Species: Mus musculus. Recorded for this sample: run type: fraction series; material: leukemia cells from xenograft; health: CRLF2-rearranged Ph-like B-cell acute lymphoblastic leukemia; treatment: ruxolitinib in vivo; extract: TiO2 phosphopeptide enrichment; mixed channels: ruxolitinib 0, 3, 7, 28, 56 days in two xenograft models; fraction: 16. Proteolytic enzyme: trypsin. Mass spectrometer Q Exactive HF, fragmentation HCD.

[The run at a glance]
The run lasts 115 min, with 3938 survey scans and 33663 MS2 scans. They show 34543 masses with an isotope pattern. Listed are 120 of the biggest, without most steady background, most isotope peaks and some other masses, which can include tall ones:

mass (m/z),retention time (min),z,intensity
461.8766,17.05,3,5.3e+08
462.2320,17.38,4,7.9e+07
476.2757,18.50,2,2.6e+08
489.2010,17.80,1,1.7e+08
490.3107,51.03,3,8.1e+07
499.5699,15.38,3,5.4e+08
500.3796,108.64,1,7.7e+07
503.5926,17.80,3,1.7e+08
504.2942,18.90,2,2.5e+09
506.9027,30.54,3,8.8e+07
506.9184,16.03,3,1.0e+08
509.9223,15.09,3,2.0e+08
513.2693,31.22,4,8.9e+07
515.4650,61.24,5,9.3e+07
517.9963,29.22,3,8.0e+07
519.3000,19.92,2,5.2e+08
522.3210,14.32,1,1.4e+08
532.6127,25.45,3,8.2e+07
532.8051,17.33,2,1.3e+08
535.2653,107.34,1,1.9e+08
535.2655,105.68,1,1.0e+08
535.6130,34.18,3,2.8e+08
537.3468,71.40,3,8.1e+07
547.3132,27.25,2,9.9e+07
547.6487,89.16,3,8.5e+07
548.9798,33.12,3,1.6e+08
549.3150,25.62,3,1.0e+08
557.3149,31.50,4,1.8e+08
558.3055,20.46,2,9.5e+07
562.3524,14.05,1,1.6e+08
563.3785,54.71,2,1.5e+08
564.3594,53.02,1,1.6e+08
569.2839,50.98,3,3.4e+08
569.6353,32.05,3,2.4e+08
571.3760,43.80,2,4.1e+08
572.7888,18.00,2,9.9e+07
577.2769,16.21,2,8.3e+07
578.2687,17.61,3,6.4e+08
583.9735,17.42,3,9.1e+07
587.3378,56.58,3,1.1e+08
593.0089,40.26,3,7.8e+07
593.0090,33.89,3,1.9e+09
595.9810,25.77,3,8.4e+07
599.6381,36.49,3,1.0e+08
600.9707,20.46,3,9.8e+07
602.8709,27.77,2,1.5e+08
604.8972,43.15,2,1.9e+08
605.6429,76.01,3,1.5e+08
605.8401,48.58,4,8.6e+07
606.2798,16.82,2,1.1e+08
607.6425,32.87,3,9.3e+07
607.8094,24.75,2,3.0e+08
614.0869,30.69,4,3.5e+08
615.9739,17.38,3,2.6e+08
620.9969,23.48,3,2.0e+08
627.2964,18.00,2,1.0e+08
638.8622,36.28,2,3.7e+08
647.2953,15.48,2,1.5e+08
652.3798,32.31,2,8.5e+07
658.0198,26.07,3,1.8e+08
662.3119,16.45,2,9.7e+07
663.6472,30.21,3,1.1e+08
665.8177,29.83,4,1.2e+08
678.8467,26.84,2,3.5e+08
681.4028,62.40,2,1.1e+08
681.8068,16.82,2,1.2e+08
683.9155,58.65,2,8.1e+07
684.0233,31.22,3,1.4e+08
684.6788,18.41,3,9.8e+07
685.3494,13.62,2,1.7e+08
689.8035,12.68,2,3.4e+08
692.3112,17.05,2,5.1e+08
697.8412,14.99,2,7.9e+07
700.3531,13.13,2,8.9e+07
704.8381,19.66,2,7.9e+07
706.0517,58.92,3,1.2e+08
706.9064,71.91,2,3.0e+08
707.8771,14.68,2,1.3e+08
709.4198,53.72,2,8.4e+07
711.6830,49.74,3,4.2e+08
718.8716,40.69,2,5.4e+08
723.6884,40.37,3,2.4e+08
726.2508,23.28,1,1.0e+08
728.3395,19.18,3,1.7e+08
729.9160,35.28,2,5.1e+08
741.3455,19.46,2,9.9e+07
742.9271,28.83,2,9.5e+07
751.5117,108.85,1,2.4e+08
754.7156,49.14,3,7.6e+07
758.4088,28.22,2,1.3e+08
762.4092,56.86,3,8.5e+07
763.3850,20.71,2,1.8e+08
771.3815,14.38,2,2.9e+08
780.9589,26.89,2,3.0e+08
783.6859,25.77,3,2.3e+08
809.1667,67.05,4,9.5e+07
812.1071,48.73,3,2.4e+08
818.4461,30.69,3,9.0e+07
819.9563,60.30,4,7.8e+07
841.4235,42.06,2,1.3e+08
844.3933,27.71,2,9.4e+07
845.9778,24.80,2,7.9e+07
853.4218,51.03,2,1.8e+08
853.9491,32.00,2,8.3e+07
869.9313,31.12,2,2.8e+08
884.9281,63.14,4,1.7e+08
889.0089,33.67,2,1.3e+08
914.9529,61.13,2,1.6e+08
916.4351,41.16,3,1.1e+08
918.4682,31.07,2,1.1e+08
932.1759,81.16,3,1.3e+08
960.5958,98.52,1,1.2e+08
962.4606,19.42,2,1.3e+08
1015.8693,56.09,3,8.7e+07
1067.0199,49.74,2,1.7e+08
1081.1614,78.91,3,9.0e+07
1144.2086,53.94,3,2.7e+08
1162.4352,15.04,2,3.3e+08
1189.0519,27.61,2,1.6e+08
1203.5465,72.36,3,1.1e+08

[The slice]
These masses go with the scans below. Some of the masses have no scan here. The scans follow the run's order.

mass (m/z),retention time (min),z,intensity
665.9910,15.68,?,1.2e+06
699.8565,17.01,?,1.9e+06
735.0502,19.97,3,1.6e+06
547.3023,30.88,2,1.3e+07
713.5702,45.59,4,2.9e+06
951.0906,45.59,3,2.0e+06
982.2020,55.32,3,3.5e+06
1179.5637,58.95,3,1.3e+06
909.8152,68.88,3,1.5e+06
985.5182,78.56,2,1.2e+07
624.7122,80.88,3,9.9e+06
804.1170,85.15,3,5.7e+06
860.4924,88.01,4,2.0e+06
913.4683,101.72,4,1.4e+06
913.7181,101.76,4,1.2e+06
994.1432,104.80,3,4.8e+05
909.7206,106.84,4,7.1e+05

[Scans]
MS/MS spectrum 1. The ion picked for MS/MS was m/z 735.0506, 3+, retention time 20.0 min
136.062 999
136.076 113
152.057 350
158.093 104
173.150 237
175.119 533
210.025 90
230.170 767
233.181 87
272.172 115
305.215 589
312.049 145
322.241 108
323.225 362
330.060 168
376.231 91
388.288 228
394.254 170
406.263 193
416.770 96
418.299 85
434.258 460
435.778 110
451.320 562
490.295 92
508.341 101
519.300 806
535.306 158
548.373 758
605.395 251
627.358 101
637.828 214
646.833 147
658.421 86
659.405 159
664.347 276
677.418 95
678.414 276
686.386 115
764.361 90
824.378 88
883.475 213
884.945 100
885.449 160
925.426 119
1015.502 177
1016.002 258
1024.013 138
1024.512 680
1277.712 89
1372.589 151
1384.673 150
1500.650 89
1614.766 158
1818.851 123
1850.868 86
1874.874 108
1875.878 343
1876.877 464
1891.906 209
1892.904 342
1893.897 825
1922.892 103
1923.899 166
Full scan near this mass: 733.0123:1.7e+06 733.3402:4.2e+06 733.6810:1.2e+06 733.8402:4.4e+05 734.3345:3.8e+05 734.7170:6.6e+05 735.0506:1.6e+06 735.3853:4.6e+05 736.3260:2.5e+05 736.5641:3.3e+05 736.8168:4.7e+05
ID: [TMTpro]-ETEC[Carbamidomethyl]TSTQERQPK[TMTpro] picked at isotope +1
Estimated probability: 0.99
Could also be: none
Assignments:
136.062 999 ?
136.076 113 ?
152.057 350 ?
158.093 104 ?
173.150 237 ?
175.119 533 ?
210.025 90 ?
230.170 767 ?
233.181 87 ?
272.172 115 ?
305.215 589 tag ion
312.049 145 ?
322.241 108 ?
323.225 362 ?
330.060 168 ?
376.231 91 ?
388.288 228 ?
394.254 170 ?
406.263 193 a1
416.770 96 y4^2
418.299 85 ?
434.258 460 b1
435.778 110 ?
451.320 562 y1
490.295 92 ?
508.341 101 ?
519.300 806 ?
535.306 158 b2
548.373 758 y2
605.395 251 ?
627.358 101 ?
637.828 214 ?
646.833 147 ?
658.421 86 y3-H2O
659.405 159 y3-NH3
664.347 276 b3
677.418 95 ?
678.414 276 ?
686.386 115 ?
764.361 90 ?
824.378 88 b4
883.475 213 ?
884.945 100 y12^2
885.449 160 y12^2 M+1
925.426 119 b5
1015.502 177 ?
1016.002 258 ?
1024.013 138 ?
1024.512 680 ?
1277.712 89 y8
1372.589 151 ?
1384.673 150 ?
1500.650 89 ?
1614.766 158 ?
1818.851 123 ?
1850.868 86 ?
1874.874 108 ?
1875.878 343 ?
1876.877 464 ?
1891.906 209 ?
1892.904 342 ?
1893.897 825 ?
1922.892 103 ?
1923.899 166 ?

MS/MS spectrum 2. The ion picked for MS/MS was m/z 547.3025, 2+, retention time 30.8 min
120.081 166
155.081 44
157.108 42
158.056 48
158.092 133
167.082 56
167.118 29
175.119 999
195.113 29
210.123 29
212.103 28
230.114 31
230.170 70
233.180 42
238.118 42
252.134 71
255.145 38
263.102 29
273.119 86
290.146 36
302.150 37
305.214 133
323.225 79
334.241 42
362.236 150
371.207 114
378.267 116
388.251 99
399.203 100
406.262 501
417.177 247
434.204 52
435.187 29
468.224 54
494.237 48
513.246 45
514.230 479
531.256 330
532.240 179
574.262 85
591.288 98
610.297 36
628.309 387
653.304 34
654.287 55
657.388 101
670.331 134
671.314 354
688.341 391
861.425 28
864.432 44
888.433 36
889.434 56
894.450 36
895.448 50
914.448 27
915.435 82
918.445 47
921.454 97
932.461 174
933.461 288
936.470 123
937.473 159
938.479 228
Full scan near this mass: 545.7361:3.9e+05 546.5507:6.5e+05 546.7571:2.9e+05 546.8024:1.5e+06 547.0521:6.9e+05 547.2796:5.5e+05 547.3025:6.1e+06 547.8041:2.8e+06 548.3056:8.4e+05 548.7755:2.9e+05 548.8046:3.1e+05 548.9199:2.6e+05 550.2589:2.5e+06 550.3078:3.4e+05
ID: [TMTpro]-TPPGFDR
Estimated probability: 0.99
Could also be: none
Assignments:
120.081 166 imm F
155.081 44 int(PG)
157.108 42 y1-H2O
158.056 48 ?
158.092 133 y1-NH3
167.082 56 ?
167.118 29 int(PP-CO)
175.119 999 y1
195.113 29 int(PP)
210.123 29 ?
212.103 28 ?
230.114 31 ?
230.170 70 ?
233.180 42 ?
238.118 42 ?
252.134 71 int(PPG)
255.145 38 ?
263.102 29 int(FD)
273.119 86 y2-NH3
290.146 36 y2
302.150 37 int(PGF)
305.214 133 tag ion
323.225 79 ?
334.241 42 ?
362.236 150 ?
371.207 114 ?
378.267 116 a1
388.251 99 ?
399.203 100 int(PPGF)
406.262 501 b1
417.177 247 int(PGFD)
434.204 52 ?
435.187 29 ?
468.224 54 ?
494.237 48 y4
513.246 45 ?
514.230 479 int(PPGFD)
531.256 330 ?
532.240 179 ?
574.262 85 y5-NH3
591.288 98 y5
610.297 36 ?
628.309 387 ?
653.304 34 ?
654.287 55 ?
657.388 101 b4
670.331 134 y6-H2O
671.314 354 y6-NH3
688.341 391 y6
861.425 28 ?
864.432 44 ?
888.433 36 ?
889.434 56 ?
894.450 36 ?
895.448 50 ?
914.448 27 ?
915.435 82 ?
918.445 47 ?
921.454 97 ?
932.461 174 ?
933.461 288 ?
936.470 123 ?
937.473 159 ?
938.479 228 ?

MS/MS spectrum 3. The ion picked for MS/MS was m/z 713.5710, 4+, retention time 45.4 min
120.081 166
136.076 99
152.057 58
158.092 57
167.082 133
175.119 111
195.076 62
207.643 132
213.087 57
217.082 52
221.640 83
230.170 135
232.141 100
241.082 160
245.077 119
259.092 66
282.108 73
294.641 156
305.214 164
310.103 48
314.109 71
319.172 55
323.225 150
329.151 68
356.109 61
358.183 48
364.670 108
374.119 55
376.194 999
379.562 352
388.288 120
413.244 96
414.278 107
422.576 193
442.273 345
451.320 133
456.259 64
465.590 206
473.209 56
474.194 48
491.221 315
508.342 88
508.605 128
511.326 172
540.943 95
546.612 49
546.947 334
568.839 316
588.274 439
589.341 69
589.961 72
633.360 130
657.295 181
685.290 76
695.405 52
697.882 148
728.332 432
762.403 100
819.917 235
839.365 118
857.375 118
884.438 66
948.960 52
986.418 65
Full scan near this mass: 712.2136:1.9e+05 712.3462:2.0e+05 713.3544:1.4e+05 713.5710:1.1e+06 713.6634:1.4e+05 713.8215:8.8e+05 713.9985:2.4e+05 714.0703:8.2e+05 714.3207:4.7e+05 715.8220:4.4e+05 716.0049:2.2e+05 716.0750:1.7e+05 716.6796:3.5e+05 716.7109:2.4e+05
ID: [TMTpro]-HFK[TMTpro]DEEEDEEEAS[Phospho]PDGSGR
Estimated probability: 0.99
Could also be: none
Assignments:
120.081 166 imm F
136.076 99 ?
152.057 58 ?
158.092 57 y1-NH3
167.082 133 ?
175.119 111 y1
195.076 62 ?
207.643 132 ?
213.087 57 int(PD)
217.082 52 int(DE-CO)
221.640 83 b1^2
230.170 135 ?
232.141 100 y2
241.082 160 int(EE-H2O)
245.077 119 int(DE)
259.092 66 int(EE)
282.108 73 ?
294.641 156 y6^2
305.214 164 tag ion
310.103 48 ?
314.109 71 ?
319.172 55 y3
323.225 150 ?
329.151 68 y7-H3PO4^2
356.109 61 int(DEE-H2O)
358.183 48 y4-H2O
364.670 108 y8-H3PO4^2
374.119 55 int(DEE)
376.194 999 y4
379.562 352 b4^3
388.288 120 ?
413.244 96 ?
414.278 107 a1
422.576 193 b5^3
442.273 345 b1
451.320 133 ?
456.259 64 ?
465.590 206 b6^3
473.209 56 y5-H2O
474.194 48 y5-NH3
491.221 315 y5
508.342 88 ?
508.605 128 b7^3
511.326 172 b3^2
540.943 95 ?
546.612 49 ?
546.947 334 b8^3
568.839 316 b4^2
588.274 439 y6
589.341 69 b2
589.961 72 b9^3
633.360 130 b5^2
657.295 181 y7-H3PO4
685.290 76 ?
695.405 52 int(FK[TMTpro]D)
697.882 148 b6^2
728.332 432 y8-H3PO4
762.403 100 b7^2
819.917 235 b8^2
839.365 118 ?
857.375 118 y9-H3PO4
884.438 66 b9^2
948.960 52 b10^2
986.418 65 y10-H3PO4

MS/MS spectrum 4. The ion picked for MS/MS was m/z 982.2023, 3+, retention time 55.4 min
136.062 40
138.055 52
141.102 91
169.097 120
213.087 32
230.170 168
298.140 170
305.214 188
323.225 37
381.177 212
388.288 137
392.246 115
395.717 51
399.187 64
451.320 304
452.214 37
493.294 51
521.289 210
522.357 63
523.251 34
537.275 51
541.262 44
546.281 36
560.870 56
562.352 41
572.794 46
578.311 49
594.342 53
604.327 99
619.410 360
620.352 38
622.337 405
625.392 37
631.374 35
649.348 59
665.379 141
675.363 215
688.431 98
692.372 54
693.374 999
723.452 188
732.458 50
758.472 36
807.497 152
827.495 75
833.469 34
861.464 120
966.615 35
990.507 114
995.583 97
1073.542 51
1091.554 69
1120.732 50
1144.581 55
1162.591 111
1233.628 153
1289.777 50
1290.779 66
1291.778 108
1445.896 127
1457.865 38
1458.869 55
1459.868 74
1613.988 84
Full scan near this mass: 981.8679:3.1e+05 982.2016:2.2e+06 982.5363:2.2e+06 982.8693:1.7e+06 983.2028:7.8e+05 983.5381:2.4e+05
ID: [TMTpro]-SETAPAETAAPAPVEK[TMTpro]S[Phospho]PAK[TMTpro]
Estimated probability: 0.99
Could also be: none
Assignments:
136.062 40 ?
138.055 52 ?
141.102 91 int(AP-CO)
169.097 120 int(AP)
213.087 32 ?
230.170 168 ?
298.140 170 int(PAE)
305.214 188 tag ion
323.225 37 ?
381.177 212 ?
388.288 137 ?
392.246 115 b1
395.717 51 ?
399.187 64 int(ETAP)
451.320 304 y1
452.214 37 ?
493.294 51 a2
521.289 210 b2
522.357 63 y2
523.251 34 ?
537.275 51 ?
541.262 44 int(PAETAA)
546.281 36 ?
560.870 56 y5-H3PO4^2
562.352 41 int(EK[TMTpro])
572.794 46 ?
578.311 49 ?
594.342 53 a3
604.327 99 b3-H2O
619.410 360 y3
620.352 38 ?
622.337 405 b3
625.392 37 y6-H3PO4^2
631.374 35 ?
649.348 59 ?
665.379 141 y6-H2O^2
675.363 215 b4-H2O
688.431 98 y4-H3PO4
692.372 54 ?
693.374 999 b4
723.452 188 y8-H3PO4^2
732.458 50 ?
758.472 36 int(PVEK[TMTpro])
807.497 152 y10-H3PO4^2
827.495 75 ?
833.469 34 a6
861.464 120 b6
966.615 35 ?
990.507 114 b7
995.583 97 ?
1073.542 51 b8-H2O
1091.554 69 b8
1120.732 50 y5-H3PO4
1144.581 55 b9-H2O
1162.591 111 b9
1233.628 153 b10
1289.777 50 ?
1290.779 66 ?
1291.778 108 ?
1445.896 127 y8-H3PO4
1457.865 38 ?
1458.869 55 ?
1459.868 74 ?
1613.988 84 y10-H3PO4

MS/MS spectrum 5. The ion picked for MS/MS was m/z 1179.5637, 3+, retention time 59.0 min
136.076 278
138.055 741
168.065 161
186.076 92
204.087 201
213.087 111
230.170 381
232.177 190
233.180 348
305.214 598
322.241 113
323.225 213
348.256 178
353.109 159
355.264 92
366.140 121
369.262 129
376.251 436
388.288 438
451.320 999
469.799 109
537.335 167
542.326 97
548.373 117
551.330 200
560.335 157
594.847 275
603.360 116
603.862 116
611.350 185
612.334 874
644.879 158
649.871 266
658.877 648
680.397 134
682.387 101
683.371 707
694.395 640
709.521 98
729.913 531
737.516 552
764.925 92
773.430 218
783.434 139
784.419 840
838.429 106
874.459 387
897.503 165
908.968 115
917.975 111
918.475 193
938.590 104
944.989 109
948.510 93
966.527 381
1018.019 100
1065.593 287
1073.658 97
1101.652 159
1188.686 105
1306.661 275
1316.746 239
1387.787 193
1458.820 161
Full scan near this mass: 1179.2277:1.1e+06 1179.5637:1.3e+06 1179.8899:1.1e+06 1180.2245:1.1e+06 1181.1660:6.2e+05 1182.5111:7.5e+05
ID: none found

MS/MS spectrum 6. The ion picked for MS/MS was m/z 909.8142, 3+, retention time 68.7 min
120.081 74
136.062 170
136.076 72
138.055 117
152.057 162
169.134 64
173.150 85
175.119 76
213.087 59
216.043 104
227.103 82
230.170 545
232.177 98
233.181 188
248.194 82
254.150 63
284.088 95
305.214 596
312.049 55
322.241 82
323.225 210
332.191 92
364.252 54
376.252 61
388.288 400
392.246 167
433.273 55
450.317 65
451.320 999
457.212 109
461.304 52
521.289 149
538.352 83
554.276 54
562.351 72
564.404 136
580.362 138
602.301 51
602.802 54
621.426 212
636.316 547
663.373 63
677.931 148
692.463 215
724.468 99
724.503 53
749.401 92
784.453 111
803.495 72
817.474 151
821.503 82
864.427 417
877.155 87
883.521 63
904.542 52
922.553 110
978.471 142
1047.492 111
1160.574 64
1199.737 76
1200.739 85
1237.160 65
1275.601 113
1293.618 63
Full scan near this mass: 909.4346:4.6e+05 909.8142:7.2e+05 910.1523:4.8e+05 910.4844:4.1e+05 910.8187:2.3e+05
ID: [TMTpro]-SEDLDNS[Phospho]IDK[TMTpro]TEAGIK[TMTpro]
Estimated probability: 0.99
Could also be: none
Assignments:
120.081 74 ?
136.062 170 ?
136.076 72 ?
138.055 117 ?
152.057 162 ?
169.134 64 ?
173.150 85 ?
175.119 76 ?
213.087 59 ?
216.043 104 ?
227.103 82 ?
230.170 545 ?
232.177 98 ?
233.181 188 ?
248.194 82 ?
254.150 63 ?
284.088 95 ?
305.214 596 tag ion
312.049 55 ?
322.241 82 ?
323.225 210 ?
332.191 92 ?
364.252 54 a1
376.252 61 ?
388.288 400 ?
392.246 167 b1
433.273 55 ?
450.317 65 ?
451.320 999 y1
457.212 109 ?
461.304 52 ?
521.289 149 b2
538.352 83 ?
554.276 54 ?
562.351 72 ?
564.404 136 y2
580.362 138 ?
602.301 51 ?
602.802 54 ?
621.426 212 y3
636.316 547 b3
663.373 63 ?
677.931 148 y7^2
692.463 215 y4
724.468 99 ?
724.503 53 ?
749.401 92 b4
784.453 111 ?
803.495 72 y5-H2O
817.474 151 ?
821.503 82 y5
864.427 417 b5
877.155 87 parent-H3PO4^3
883.521 63 y11-H3PO4^2
904.542 52 y6-H2O
922.553 110 y6
978.471 142 b6
1047.492 111 b7-H3PO4
1160.574 64 b8-H3PO4
1199.737 76 ?
1200.739 85 ?
1237.160 65 ?
1275.601 113 b9-H3PO4
1293.618 63 ?

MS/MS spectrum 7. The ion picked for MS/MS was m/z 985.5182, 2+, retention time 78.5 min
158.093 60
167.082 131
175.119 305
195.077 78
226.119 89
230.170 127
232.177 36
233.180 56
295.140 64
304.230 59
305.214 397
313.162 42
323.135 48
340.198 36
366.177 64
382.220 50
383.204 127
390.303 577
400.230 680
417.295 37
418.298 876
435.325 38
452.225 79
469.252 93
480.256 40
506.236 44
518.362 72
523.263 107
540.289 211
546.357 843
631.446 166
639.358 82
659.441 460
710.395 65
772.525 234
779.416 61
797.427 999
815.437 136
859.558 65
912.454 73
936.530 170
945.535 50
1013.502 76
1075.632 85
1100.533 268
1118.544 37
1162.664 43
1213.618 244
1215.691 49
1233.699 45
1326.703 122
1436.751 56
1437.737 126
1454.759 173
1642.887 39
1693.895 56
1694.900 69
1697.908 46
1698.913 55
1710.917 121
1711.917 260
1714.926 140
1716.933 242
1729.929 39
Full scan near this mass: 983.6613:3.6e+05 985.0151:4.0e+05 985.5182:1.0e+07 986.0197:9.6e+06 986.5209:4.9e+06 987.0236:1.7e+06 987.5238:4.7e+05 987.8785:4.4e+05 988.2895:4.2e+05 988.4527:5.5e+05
ID: [TMTpro]-IQIISTDSAVAS[Phospho]PQR
Estimated probability: 0.99
Could also be: none
Assignments:
158.093 60 y1-NH3
167.082 131 ?
175.119 305 y1
195.077 78 ?
226.119 89 int(PQ)
230.170 127 ?
232.177 36 ?
233.180 56 ?
295.140 64 ?
304.230 59 ?
305.214 397 tag ion
313.162 42 ?
323.135 48 ?
340.198 36 ?
366.177 64 ?
382.220 50 y3-H2O
383.204 127 y3-NH3
390.303 577 a1
400.230 680 y3
417.295 37 ?
418.298 876 b1
435.325 38 ?
452.225 79 ?
469.252 93 y4-H3PO4
480.256 40 ?
506.236 44 ?
518.362 72 a2
523.263 107 ?
540.289 211 y5-H3PO4
546.357 843 b2
631.446 166 a3
639.358 82 y6-H3PO4
659.441 460 b3
710.395 65 y7-H3PO4
772.525 234 b4
779.416 61 ?
797.427 999 y8-H3PO4
815.437 136 ?
859.558 65 b5
912.454 73 y9-H3PO4
936.530 170 parent-H3PO4^2
945.535 50 ?
1013.502 76 y10-H3PO4
1075.632 85 b7
1100.533 268 y11-H3PO4
1118.544 37 ?
1162.664 43 b8
1213.618 244 y12-H3PO4
1215.691 49 b9-H2O
1233.699 45 b9
1326.703 122 y13-H3PO4
1436.751 56 ?
1437.737 126 ?
1454.759 173 y14-H3PO4
1642.887 39 ?
1693.895 56 ?
1694.900 69 ?
1697.908 46 ?
1698.913 55 ?
1710.917 121 ?
1711.917 260 ?
1714.926 140 ?
1716.933 242 ?
1729.929 39 ?

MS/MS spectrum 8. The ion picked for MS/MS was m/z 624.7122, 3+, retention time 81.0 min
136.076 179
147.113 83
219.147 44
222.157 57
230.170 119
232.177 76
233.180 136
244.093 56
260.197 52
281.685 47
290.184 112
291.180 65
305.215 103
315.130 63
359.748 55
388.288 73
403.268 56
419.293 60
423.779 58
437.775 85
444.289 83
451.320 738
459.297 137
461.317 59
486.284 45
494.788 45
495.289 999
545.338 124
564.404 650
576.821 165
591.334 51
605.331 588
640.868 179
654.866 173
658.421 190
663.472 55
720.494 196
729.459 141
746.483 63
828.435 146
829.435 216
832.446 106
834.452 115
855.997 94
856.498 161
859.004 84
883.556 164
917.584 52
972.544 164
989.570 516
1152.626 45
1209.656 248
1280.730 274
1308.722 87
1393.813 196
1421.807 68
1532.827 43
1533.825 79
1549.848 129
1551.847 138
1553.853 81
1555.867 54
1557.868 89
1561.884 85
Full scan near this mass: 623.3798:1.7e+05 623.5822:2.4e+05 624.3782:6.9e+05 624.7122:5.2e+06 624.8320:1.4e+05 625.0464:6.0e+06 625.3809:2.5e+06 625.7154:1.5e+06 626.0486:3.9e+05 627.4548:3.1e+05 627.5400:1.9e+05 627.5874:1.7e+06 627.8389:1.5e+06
ID: [TMTpro]-RTIAQDYGVLK[TMTpro]
Estimated probability: 0.99
Could also be: none
Assignments:
136.076 179 imm Y
147.113 83 ?
219.147 44 ?
222.157 57 ?
230.170 119 ?
232.177 76 ?
233.180 136 ?
244.093 56 int(QD)
260.197 52 ?
281.685 47 b2^2
290.184 112 ?
291.180 65 ?
305.215 103 tag ion
315.130 63 int(AQD)
359.748 55 ?
388.288 73 ?
403.268 56 ?
419.293 60 ?
423.779 58 ?
437.775 85 b5^2
444.289 83 ?
451.320 738 y1
459.297 137 ?
461.317 59 b1
486.284 45 b6-H2O^2
494.788 45 ?
495.289 999 b6^2
545.338 124 b2-NH3
564.404 650 y2
576.821 165 b7^2
591.334 51 ?
605.331 588 b8^2
640.868 179 ?
654.866 173 b9^2
658.421 190 b3-NH3
663.472 55 y3
720.494 196 y4
729.459 141 b4-NH3
746.483 63 b4
828.435 146 ?
829.435 216 ?
832.446 106 ?
834.452 115 ?
855.997 94 ?
856.498 161 ?
859.004 84 ?
883.556 164 y5
917.584 52 ?
972.544 164 b6-NH3
989.570 516 b6
1152.626 45 b7
1209.656 248 b8
1280.730 274 a9
1308.722 87 b9
1393.813 196 y10-H2O
1421.807 68 b10
1532.827 43 ?
1533.825 79 ?
1549.848 129 ?
1551.847 138 ?
1553.853 81 ?
1555.867 54 ?
1557.868 89 ?
1561.884 85 ?

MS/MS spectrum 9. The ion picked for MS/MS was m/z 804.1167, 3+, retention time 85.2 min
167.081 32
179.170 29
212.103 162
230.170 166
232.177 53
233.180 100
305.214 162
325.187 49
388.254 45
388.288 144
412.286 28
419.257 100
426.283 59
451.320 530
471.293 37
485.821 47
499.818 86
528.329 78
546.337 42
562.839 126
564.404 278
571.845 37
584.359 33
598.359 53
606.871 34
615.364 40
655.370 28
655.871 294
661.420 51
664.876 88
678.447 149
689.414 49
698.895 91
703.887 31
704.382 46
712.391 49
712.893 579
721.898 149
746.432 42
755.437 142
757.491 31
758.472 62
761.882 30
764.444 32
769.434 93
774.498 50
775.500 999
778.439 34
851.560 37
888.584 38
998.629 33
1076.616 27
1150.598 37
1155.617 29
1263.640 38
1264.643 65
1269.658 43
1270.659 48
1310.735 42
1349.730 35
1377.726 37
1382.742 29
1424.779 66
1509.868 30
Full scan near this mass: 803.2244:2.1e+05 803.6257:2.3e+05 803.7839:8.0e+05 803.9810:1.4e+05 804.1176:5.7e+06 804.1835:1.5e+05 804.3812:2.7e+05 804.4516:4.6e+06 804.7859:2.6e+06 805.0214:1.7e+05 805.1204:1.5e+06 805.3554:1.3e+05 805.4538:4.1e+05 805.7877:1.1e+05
ID: [TMTpro]-NK[TMTpro]FGS[Phospho]ADNIPNLK[TMTpro]
Estimated probability: 0.99
Could also be: none
Assignments:
167.081 32 ?
179.170 29 ?
212.103 162 int(PN)
230.170 166 ?
232.177 53 ?
233.180 100 ?
305.214 162 tag ion
325.187 49 int(NIP)
388.254 45 y4^2
388.288 144 ?
412.286 28 ?
419.257 100 b1
426.283 59 b2^2
451.320 530 y1
471.293 37 ?
485.821 47 ?
499.818 86 b3^2
528.329 78 b4^2
546.337 42 ?
562.839 126 b5-H3PO4^2
564.404 278 y2
571.845 37 ?
584.359 33 ?
598.359 53 b6-H3PO4^2
606.871 34 ?
615.364 40 ?
655.370 28 ?
655.871 294 b7-H3PO4^2
661.420 51 y3-NH3
664.876 88 ?
678.447 149 y3
689.414 49 ?
698.895 91 ?
703.887 31 ?
704.382 46 ?
712.391 49 ?
712.893 579 b8-H3PO4^2
721.898 149 ?
746.432 42 ?
755.437 142 ?
757.491 31 y4-H2O
758.472 62 y4-NH3
761.882 30 b8^2
764.444 32 ?
769.434 93 b9-H3PO4^2
774.498 50 ?
775.500 999 y4
778.439 34 ?
851.560 37 b2
888.584 38 y5
998.629 33 b3
1076.616 27 ?
1150.598 37 ?
1155.617 29 ?
1263.640 38 ?
1264.643 65 ?
1269.658 43 ?
1270.659 48 ?
1310.735 42 b7-H3PO4
1349.730 35 ?
1377.726 37 ?
1382.742 29 ?
1424.779 66 b8-H3PO4
1509.868 30 ?

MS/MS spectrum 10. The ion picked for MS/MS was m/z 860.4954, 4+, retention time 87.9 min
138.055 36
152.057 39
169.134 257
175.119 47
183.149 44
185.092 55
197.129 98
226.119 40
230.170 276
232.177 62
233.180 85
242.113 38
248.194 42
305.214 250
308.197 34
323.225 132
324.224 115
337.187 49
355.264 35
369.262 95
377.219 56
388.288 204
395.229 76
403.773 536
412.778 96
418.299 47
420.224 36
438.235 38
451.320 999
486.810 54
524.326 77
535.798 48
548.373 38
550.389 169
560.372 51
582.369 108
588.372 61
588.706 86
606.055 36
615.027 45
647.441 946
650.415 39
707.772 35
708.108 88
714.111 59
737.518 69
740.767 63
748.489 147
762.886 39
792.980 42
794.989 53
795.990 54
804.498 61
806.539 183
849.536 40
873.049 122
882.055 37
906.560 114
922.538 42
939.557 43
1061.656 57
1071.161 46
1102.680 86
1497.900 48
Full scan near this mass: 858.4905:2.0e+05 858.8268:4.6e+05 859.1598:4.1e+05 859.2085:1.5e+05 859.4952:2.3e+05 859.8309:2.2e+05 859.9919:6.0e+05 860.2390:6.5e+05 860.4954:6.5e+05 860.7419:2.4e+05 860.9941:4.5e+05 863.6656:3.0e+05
ID: [TMTpro]-K[TMTpro]S[Phospho]PSGPVK[TMTpro]SPPLS[Phospho]PVGTTPVK[TMTpro] picked at isotope +2
Estimated probability: 0.80
Could also be: [TMTpro]-K[TMTpro]S[Phospho]PSGPVK[TMTpro]S[Phospho]PPLSPVGTTPVK[TMTpro] picked at isotope +2 - 0.10
The fragments leave the site open.
Assignments (top candidate):
138.055 36 ?
152.057 39 ?
169.134 257 int(PV-CO)
175.119 47 ?
183.149 44 ?
185.092 55 int(PS)
197.129 98 int(PV)
226.119 40 ?
230.170 276 ?
232.177 62 ?
233.180 85 ?
242.113 38 int(PSG)
248.194 42 ?
305.214 250 tag ion
308.197 34 int(PPL)
323.225 132 ?
324.224 115 y3^2
337.187 49 ?
355.264 35 ?
369.262 95 b1^2
377.219 56 ?
388.288 204 ?
395.229 76 int(SPPL)
403.773 536 b2-H3PO4^2
412.778 96 ?
418.299 47 ?
420.224 36 ?
438.235 38 int(PSGPV)
451.320 999 y1
486.810 54 ?
524.326 77 b5-H3PO4^2
535.798 48 b4-H2O^2
548.373 38 ?
550.389 169 y2
560.372 51 ?
582.369 108 ?
588.372 61 ?
588.706 86 ?
606.055 36 ?
615.027 45 ?
647.441 946 y3
650.415 39 ?
707.772 35 ?
708.108 88 ?
714.111 59 ?
737.518 69 b1
740.767 63 ?
748.489 147 y4
762.886 39 ?
792.980 42 ?
794.989 53 ?
795.990 54 ?
804.498 61 ?
806.539 183 b2-H3PO4
849.536 40 y5
873.049 122 ?
882.055 37 b9-H3PO4^2
906.560 114 y6
922.538 42 ?
939.557 43 ?
1061.656 57 ?
1071.161 46 ?
1102.680 86 y8
1497.900 48 ?

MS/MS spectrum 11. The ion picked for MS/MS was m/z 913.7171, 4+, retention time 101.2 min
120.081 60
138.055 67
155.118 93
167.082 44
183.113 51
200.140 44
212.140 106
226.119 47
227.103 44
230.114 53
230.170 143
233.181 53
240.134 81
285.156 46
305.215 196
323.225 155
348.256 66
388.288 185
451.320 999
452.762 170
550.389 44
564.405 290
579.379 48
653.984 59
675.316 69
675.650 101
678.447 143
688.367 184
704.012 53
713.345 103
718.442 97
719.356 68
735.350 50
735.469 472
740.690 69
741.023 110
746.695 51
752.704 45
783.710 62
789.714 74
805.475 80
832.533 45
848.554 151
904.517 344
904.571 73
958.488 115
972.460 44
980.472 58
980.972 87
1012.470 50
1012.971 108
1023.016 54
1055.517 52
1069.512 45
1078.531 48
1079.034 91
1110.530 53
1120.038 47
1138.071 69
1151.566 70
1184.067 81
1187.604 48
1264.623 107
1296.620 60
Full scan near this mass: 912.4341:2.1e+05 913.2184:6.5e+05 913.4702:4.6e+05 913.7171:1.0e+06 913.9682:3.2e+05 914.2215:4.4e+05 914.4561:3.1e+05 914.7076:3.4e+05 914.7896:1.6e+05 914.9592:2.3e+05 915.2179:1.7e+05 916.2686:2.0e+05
ID: [TMTpro]-RITNDAREDEM[Oxidation]EENLT[Phospho]QVGSILGNLK[TMTpro] picked at isotope +2
Estimated probability: 0.70
Could also be: [TMTpro]-RITNDAREDEM[Oxidation]EENLTQVGS[Phospho]ILGNLK[TMTpro] picked at isotope +2 - 0.20; something unlisted - 0.10
The fragments leave the site open.
Assignments (top candidate):
120.081 60 ?
138.055 67 ?
155.118 93 ?
167.082 44 ?
183.113 51 ?
200.140 44 ?
212.140 106 ?
226.119 47 ?
227.103 44 ?
230.114 53 ?
230.170 143 ?
233.181 53 ?
240.134 81 ?
285.156 46 int(QVG)
305.215 196 tag ion
323.225 155 ?
348.256 66 ?
388.288 185 ?
451.320 999 y1
452.762 170 b5^2
550.389 44 ?
564.405 290 y2
579.379 48 ?
653.984 59 ?
675.316 69 b14^3
675.650 101 b14^3 M+1
678.447 143 y3
688.367 184 b9^2
704.012 53 ?
713.345 103 ?
718.442 97 y4-NH3
719.356 68 ?
735.350 50 ?
735.469 472 y4
740.690 69 ?
741.023 110 ?
746.695 51 ?
752.704 45 ?
783.710 62 ?
789.714 74 ?
805.475 80 ?
832.533 45 ?
848.554 151 y5
904.517 344 b5
904.571 73 ?
958.488 115 ?
972.460 44 b22^3
980.472 58 ?
980.972 87 ?
1012.470 50 b14^2
1012.971 108 b14^2 M+1
1023.016 54 ?
1055.517 52 ?
1069.512 45 ?
1078.531 48 ?
1079.034 91 ?
1110.530 53 b16-H3PO4^2
1120.038 47 ?
1138.071 69 y17^2
1151.566 70 ?
1184.067 81 ?
1187.604 48 ?
1264.623 107 ?
1296.620 60 ?

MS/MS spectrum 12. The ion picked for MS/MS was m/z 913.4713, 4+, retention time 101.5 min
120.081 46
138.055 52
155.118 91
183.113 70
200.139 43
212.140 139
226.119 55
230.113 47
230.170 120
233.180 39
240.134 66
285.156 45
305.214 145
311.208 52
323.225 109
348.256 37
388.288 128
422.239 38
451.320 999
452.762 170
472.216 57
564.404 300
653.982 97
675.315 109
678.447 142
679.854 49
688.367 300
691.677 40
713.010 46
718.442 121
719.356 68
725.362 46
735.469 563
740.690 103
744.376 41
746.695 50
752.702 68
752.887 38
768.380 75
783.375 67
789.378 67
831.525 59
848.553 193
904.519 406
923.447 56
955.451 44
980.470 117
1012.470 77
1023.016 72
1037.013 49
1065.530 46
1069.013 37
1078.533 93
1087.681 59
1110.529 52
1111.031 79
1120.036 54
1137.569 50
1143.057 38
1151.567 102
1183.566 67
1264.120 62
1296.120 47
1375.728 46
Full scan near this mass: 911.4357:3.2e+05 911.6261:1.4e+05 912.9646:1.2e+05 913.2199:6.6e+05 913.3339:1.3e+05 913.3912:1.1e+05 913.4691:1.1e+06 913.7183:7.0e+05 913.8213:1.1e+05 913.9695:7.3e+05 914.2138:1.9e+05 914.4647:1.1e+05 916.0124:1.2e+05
ID: [TMTpro]-RITNDAREDEM[Oxidation]EENLTQVGS[Phospho]ILGNLK[TMTpro] picked at isotope +1
Estimated probability: 0.85
Could also be: [TMTpro]-RITNDAREDEM[Oxidation]EENLT[Phospho]QVGSILGNLK[TMTpro] picked at isotope +1 - 0.10
The fragments leave the site open.
Assignments (top candidate):
120.081 46 ?
138.055 52 ?
155.118 91 ?
183.113 70 ?
200.139 43 ?
212.140 139 ?
226.119 55 ?
230.113 47 int(TQ)
230.170 120 ?
233.180 39 ?
240.134 66 ?
285.156 45 int(QVG)
305.214 145 tag ion
311.208 52 ?
323.225 109 ?
348.256 37 ?
388.288 128 ?
422.239 38 ?
451.320 999 y1
452.762 170 b5^2
472.216 57 int(DARE)
564.404 300 y2
653.982 97 ?
675.315 109 b14^3
678.447 142 y3
679.854 49 b9-NH3^2
688.367 300 b9^2
691.677 40 ?
713.010 46 b15^3
718.442 121 y4-NH3
719.356 68 ?
725.362 46 ?
735.469 563 y4
740.690 103 ?
744.376 41 b10-NH3^2
746.695 50 b16^3
752.702 68 ?
752.887 38 b10^2
768.380 75 ?
783.375 67 ?
789.378 67 b17^3
831.525 59 y5-NH3
848.553 193 y5
904.519 406 b5
923.447 56 ?
955.451 44 b13^2
980.470 117 ?
1012.470 77 b14^2
1023.016 72 ?
1037.013 49 ?
1065.530 46 ?
1069.013 37 b15^2
1078.533 93 ?
1087.681 59 y8-H3PO4
1110.529 52 b16-H2O^2
1111.031 79 b16-NH3^2
1120.036 54 ?
1137.569 50 ?
1143.057 38 ?
1151.567 102 ?
1183.566 67 b17^2
1264.120 62 ?
1296.120 47 b20-H3PO4^2
1375.728 46 b9

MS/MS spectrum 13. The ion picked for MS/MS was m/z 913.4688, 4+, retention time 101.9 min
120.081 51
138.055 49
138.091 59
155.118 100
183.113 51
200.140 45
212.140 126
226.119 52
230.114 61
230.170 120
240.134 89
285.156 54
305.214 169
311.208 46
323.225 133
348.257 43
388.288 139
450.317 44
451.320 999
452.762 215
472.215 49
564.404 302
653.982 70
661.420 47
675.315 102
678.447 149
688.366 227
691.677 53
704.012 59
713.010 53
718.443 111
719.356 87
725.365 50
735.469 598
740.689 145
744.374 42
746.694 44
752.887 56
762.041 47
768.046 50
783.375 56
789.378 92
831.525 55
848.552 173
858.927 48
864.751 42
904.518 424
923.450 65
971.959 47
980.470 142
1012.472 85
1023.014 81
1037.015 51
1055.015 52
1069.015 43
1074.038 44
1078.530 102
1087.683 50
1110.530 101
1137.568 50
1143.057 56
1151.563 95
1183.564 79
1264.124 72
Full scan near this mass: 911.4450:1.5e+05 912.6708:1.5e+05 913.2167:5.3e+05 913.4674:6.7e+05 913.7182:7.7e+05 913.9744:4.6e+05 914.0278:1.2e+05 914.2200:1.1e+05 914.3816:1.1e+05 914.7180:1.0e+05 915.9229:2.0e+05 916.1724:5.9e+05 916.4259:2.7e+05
ID: [TMTpro]-RITNDAREDEM[Oxidation]EENLTQVGS[Phospho]ILGNLK[TMTpro] picked at isotope +1
Estimated probability: 0.85
Could also be: [TMTpro]-RITNDAREDEM[Oxidation]EENLT[Phospho]QVGSILGNLK[TMTpro] picked at isotope +1 - 0.10
The fragments leave the site open.
Assignments (top candidate):
120.081 51 ?
138.055 49 ?
138.091 59 ?
155.118 100 ?
183.113 51 ?
200.140 45 ?
212.140 126 ?
226.119 52 ?
230.114 61 int(TQ)
230.170 120 ?
240.134 89 ?
285.156 54 int(QVG)
305.214 169 tag ion
311.208 46 ?
323.225 133 ?
348.257 43 ?
388.288 139 ?
450.317 44 ?
451.320 999 y1
452.762 215 b5^2
472.215 49 int(DARE)
564.404 302 y2
653.982 70 ?
661.420 47 y3-NH3
675.315 102 b14^3
678.447 149 y3
688.366 227 b9^2
691.677 53 ?
704.012 59 ?
713.010 53 b15^3
718.443 111 y4-NH3
719.356 87 ?
725.365 50 ?
735.469 598 y4
740.689 145 ?
744.374 42 b10-NH3^2
746.694 44 b16^3
752.887 56 b10^2
762.041 47 ?
768.046 50 ?
783.375 56 ?
789.378 92 b17^3
831.525 55 y5-NH3
848.552 173 y5
858.927 48 ?
864.751 42 ?
904.518 424 b5
923.450 65 ?
971.959 47 ?
980.470 142 ?
1012.472 85 b14^2
1023.014 81 ?
1037.015 51 ?
1055.015 52 ?
1069.015 43 b15^2
1074.038 44 ?
1078.530 102 ?
1087.683 50 y8-H3PO4
1110.530 101 b16-H2O^2
1137.568 50 ?
1143.057 56 ?
1151.563 95 ?
1183.564 79 b17^2
1264.124 72 ?

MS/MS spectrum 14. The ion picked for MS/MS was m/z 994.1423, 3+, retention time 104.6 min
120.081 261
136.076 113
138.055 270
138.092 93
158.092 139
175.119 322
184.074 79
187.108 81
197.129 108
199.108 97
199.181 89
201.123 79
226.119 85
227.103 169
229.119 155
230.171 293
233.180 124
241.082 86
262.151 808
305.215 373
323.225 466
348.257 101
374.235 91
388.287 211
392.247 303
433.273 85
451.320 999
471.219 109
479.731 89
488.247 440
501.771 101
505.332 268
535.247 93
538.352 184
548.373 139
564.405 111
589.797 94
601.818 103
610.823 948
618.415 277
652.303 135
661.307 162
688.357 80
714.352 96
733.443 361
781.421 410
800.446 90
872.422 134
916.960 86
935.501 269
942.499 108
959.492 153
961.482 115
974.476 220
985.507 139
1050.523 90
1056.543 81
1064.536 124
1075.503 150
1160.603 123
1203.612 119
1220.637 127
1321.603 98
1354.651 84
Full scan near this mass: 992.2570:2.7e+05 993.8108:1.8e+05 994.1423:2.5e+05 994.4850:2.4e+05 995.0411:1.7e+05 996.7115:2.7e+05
ID: [TMTpro]-SLLDSDDS[Phospho]SDLLDFALSASRPESR
Estimated probability: 0.65
Could also be: [TMTpro]-SLLDSDDSS[Phospho]DLLDFALSASRPESR - 0.35
The fragments leave the site open.
Assignments (top candidate):
120.081 261 imm F
136.076 113 ?
138.055 270 ?
138.092 93 ?
158.092 139 y1-NH3
175.119 322 y1
184.074 79 ?
187.108 81 ?
197.129 108 ?
199.108 97 int(PE-CO)
199.181 89 ?
201.123 79 int(LS)
226.119 85 ?
227.103 169 int(PE)
229.119 155 int(LD)
230.171 293 ?
233.180 124 ?
241.082 86 ?
262.151 808 y2
305.215 373 tag ion
323.225 466 ?
348.257 101 ?
374.235 91 ?
388.287 211 ?
392.247 303 b1
433.273 85 ?
451.320 999 ?
471.219 109 y4-NH3
479.731 89 ?
488.247 440 y4
501.771 101 y9^2
505.332 268 b2
535.247 93 ?
538.352 184 ?
548.373 139 ?
564.405 111 ?
589.797 94 ?
601.818 103 y11-H2O^2
610.823 948 y11^2
618.415 277 b3
652.303 135 ?
661.307 162 ?
688.357 80 ?
714.352 96 y6-NH3
733.443 361 b4
781.421 410 y14^2
800.446 90 ?
872.422 134 y8-NH3
916.960 86 y17-H3PO4^2
935.501 269 b6
942.499 108 ?
959.492 153 ?
961.482 115 parent-H3PO4^3
974.476 220 y18-H3PO4^2
985.507 139 y9-NH3
1050.523 90 b7
1056.543 81 y10-NH3
1064.536 124 ?
1075.503 150 y20-H3PO4^2
1160.603 123 ?
1203.612 119 y11-NH3
1220.637 127 y11
1321.603 98 b10-H3PO4
1354.651 84 ?

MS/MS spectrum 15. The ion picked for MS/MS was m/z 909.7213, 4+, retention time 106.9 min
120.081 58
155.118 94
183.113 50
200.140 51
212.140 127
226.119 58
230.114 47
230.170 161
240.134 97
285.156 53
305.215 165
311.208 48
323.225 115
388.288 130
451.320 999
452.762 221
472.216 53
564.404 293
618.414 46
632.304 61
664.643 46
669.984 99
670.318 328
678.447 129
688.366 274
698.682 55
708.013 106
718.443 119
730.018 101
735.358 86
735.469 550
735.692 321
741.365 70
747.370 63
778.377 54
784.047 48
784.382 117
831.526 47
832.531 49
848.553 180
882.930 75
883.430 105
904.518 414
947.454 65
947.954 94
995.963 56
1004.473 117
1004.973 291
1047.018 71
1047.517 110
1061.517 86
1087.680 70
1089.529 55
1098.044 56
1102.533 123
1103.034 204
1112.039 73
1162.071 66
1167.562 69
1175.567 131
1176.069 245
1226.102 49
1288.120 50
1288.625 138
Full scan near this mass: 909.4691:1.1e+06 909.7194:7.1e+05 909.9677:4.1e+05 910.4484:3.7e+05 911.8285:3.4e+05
ID: [TMTpro]-RITNDAREDEMEENLTQVGS[Phospho]ILGNLK[TMTpro] picked at isotope +2
Estimated probability: 0.85
Could also be: [TMTpro]-RITNDAREDEMEENLT[Phospho]QVGSILGNLK[TMTpro] picked at isotope +2 - 0.10
The fragments leave the site open.
Assignments (top candidate):
120.081 58 ?
155.118 94 ?
183.113 50 ?
200.140 51 ?
212.140 127 ?
226.119 58 ?
230.114 47 int(TQ)
230.170 161 ?
240.134 97 ?
285.156 53 int(QVG)
305.215 165 tag ion
311.208 48 ?
323.225 115 ?
388.288 130 ?
451.320 999 y1
452.762 221 b5^2
472.216 53 int(DARE)
564.404 293 y2
618.414 46 ?
632.304 61 ?
664.643 46 ?
669.984 99 b14^3
670.318 328 b14^3 M+1
678.447 129 y3
688.366 274 b9^2
698.682 55 ?
708.013 106 ?
718.443 119 y4-NH3
730.018 101 ?
735.358 86 ?
735.469 550 y4
735.692 321 ?
741.365 70 b16^3
747.370 63 ?
778.377 54 ?
784.047 48 b17^3
784.382 117 b17^3 M+1
831.526 47 y5-NH3
832.531 49 y5-NH3 M+1
848.553 180 y5
882.930 75 b12^2
883.430 105 b12^2 M+1
904.518 414 b5
947.454 65 b13^2
947.954 94 b13^2 M+1
995.963 56 b14-NH3^2
1004.473 117 b14^2
1004.973 291 b14^2 M+1
1047.018 71 ?
1047.517 110 ?
1061.517 86 ?
1087.680 70 y8-H3PO4
1089.529 55 ?
1098.044 56 ?
1102.533 123 b16-H2O^2
1103.034 204 b16-NH3^2
1112.039 73 ?
1162.071 66 ?
1167.562 69 ?
1175.567 131 b17^2
1176.069 245 b17^2 M+1
1226.102 49 ?
1288.120 50 b20-H3PO4^2
1288.625 138 b20-H3PO4^2 M+1

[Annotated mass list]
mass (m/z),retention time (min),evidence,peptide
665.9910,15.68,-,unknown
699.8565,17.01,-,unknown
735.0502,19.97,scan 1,[TMTpro]-ETEC[Carbamidomethyl]TSTQERQPK[TMTpro] picked at isotope +1
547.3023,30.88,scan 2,[TMTpro]-TPPGFDR
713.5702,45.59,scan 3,[TMTpro]-HFK[TMTpro]DEEEDEEEAS[Phospho]PDGSGR
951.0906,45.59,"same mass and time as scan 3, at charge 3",[TMTpro]-HFK[TMTpro]DEEEDEEEAS[Phospho]PDGSGR
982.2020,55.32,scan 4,[TMTpro]-SETAPAETAAPAPVEK[TMTpro]S[Phospho]PAK[TMTpro]
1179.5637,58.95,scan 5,unknown
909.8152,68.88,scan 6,[TMTpro]-SEDLDNS[Phospho]IDK[TMTpro]TEAGIK[TMTpro]
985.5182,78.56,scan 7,[TMTpro]-IQIISTDSAVAS[Phospho]PQR
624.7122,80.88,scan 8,[TMTpro]-RTIAQDYGVLK[TMTpro]
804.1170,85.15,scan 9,[TMTpro]-NK[TMTpro]FGS[Phospho]ADNIPNLK[TMTpro]
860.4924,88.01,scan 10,[TMTpro]-K[TMTpro]S[Phospho]PSGPVK[TMTpro]SPPLS[Phospho]PVGTTPVK[TMTpro] picked at isotope +2 (site uncertain)
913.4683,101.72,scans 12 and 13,[TMTpro]-RITNDAREDEM[Oxidation]EENLTQVGS[Phospho]ILGNLK[TMTpro] picked at isotope +1 (site uncertain)
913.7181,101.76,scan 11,[TMTpro]-RITNDAREDEM[Oxidation]EENLT[Phospho]QVGSILGNLK[TMTpro] picked at isotope +2 (site uncertain)
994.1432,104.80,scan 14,[TMTpro]-SLLDSDDS[Phospho]SDLLDFALSASRPESR (site uncertain)
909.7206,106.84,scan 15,[TMTpro]-RITNDAREDEMEENLTQVGS[Phospho]ILGNLK[TMTpro] picked at isotope +2 (site uncertain)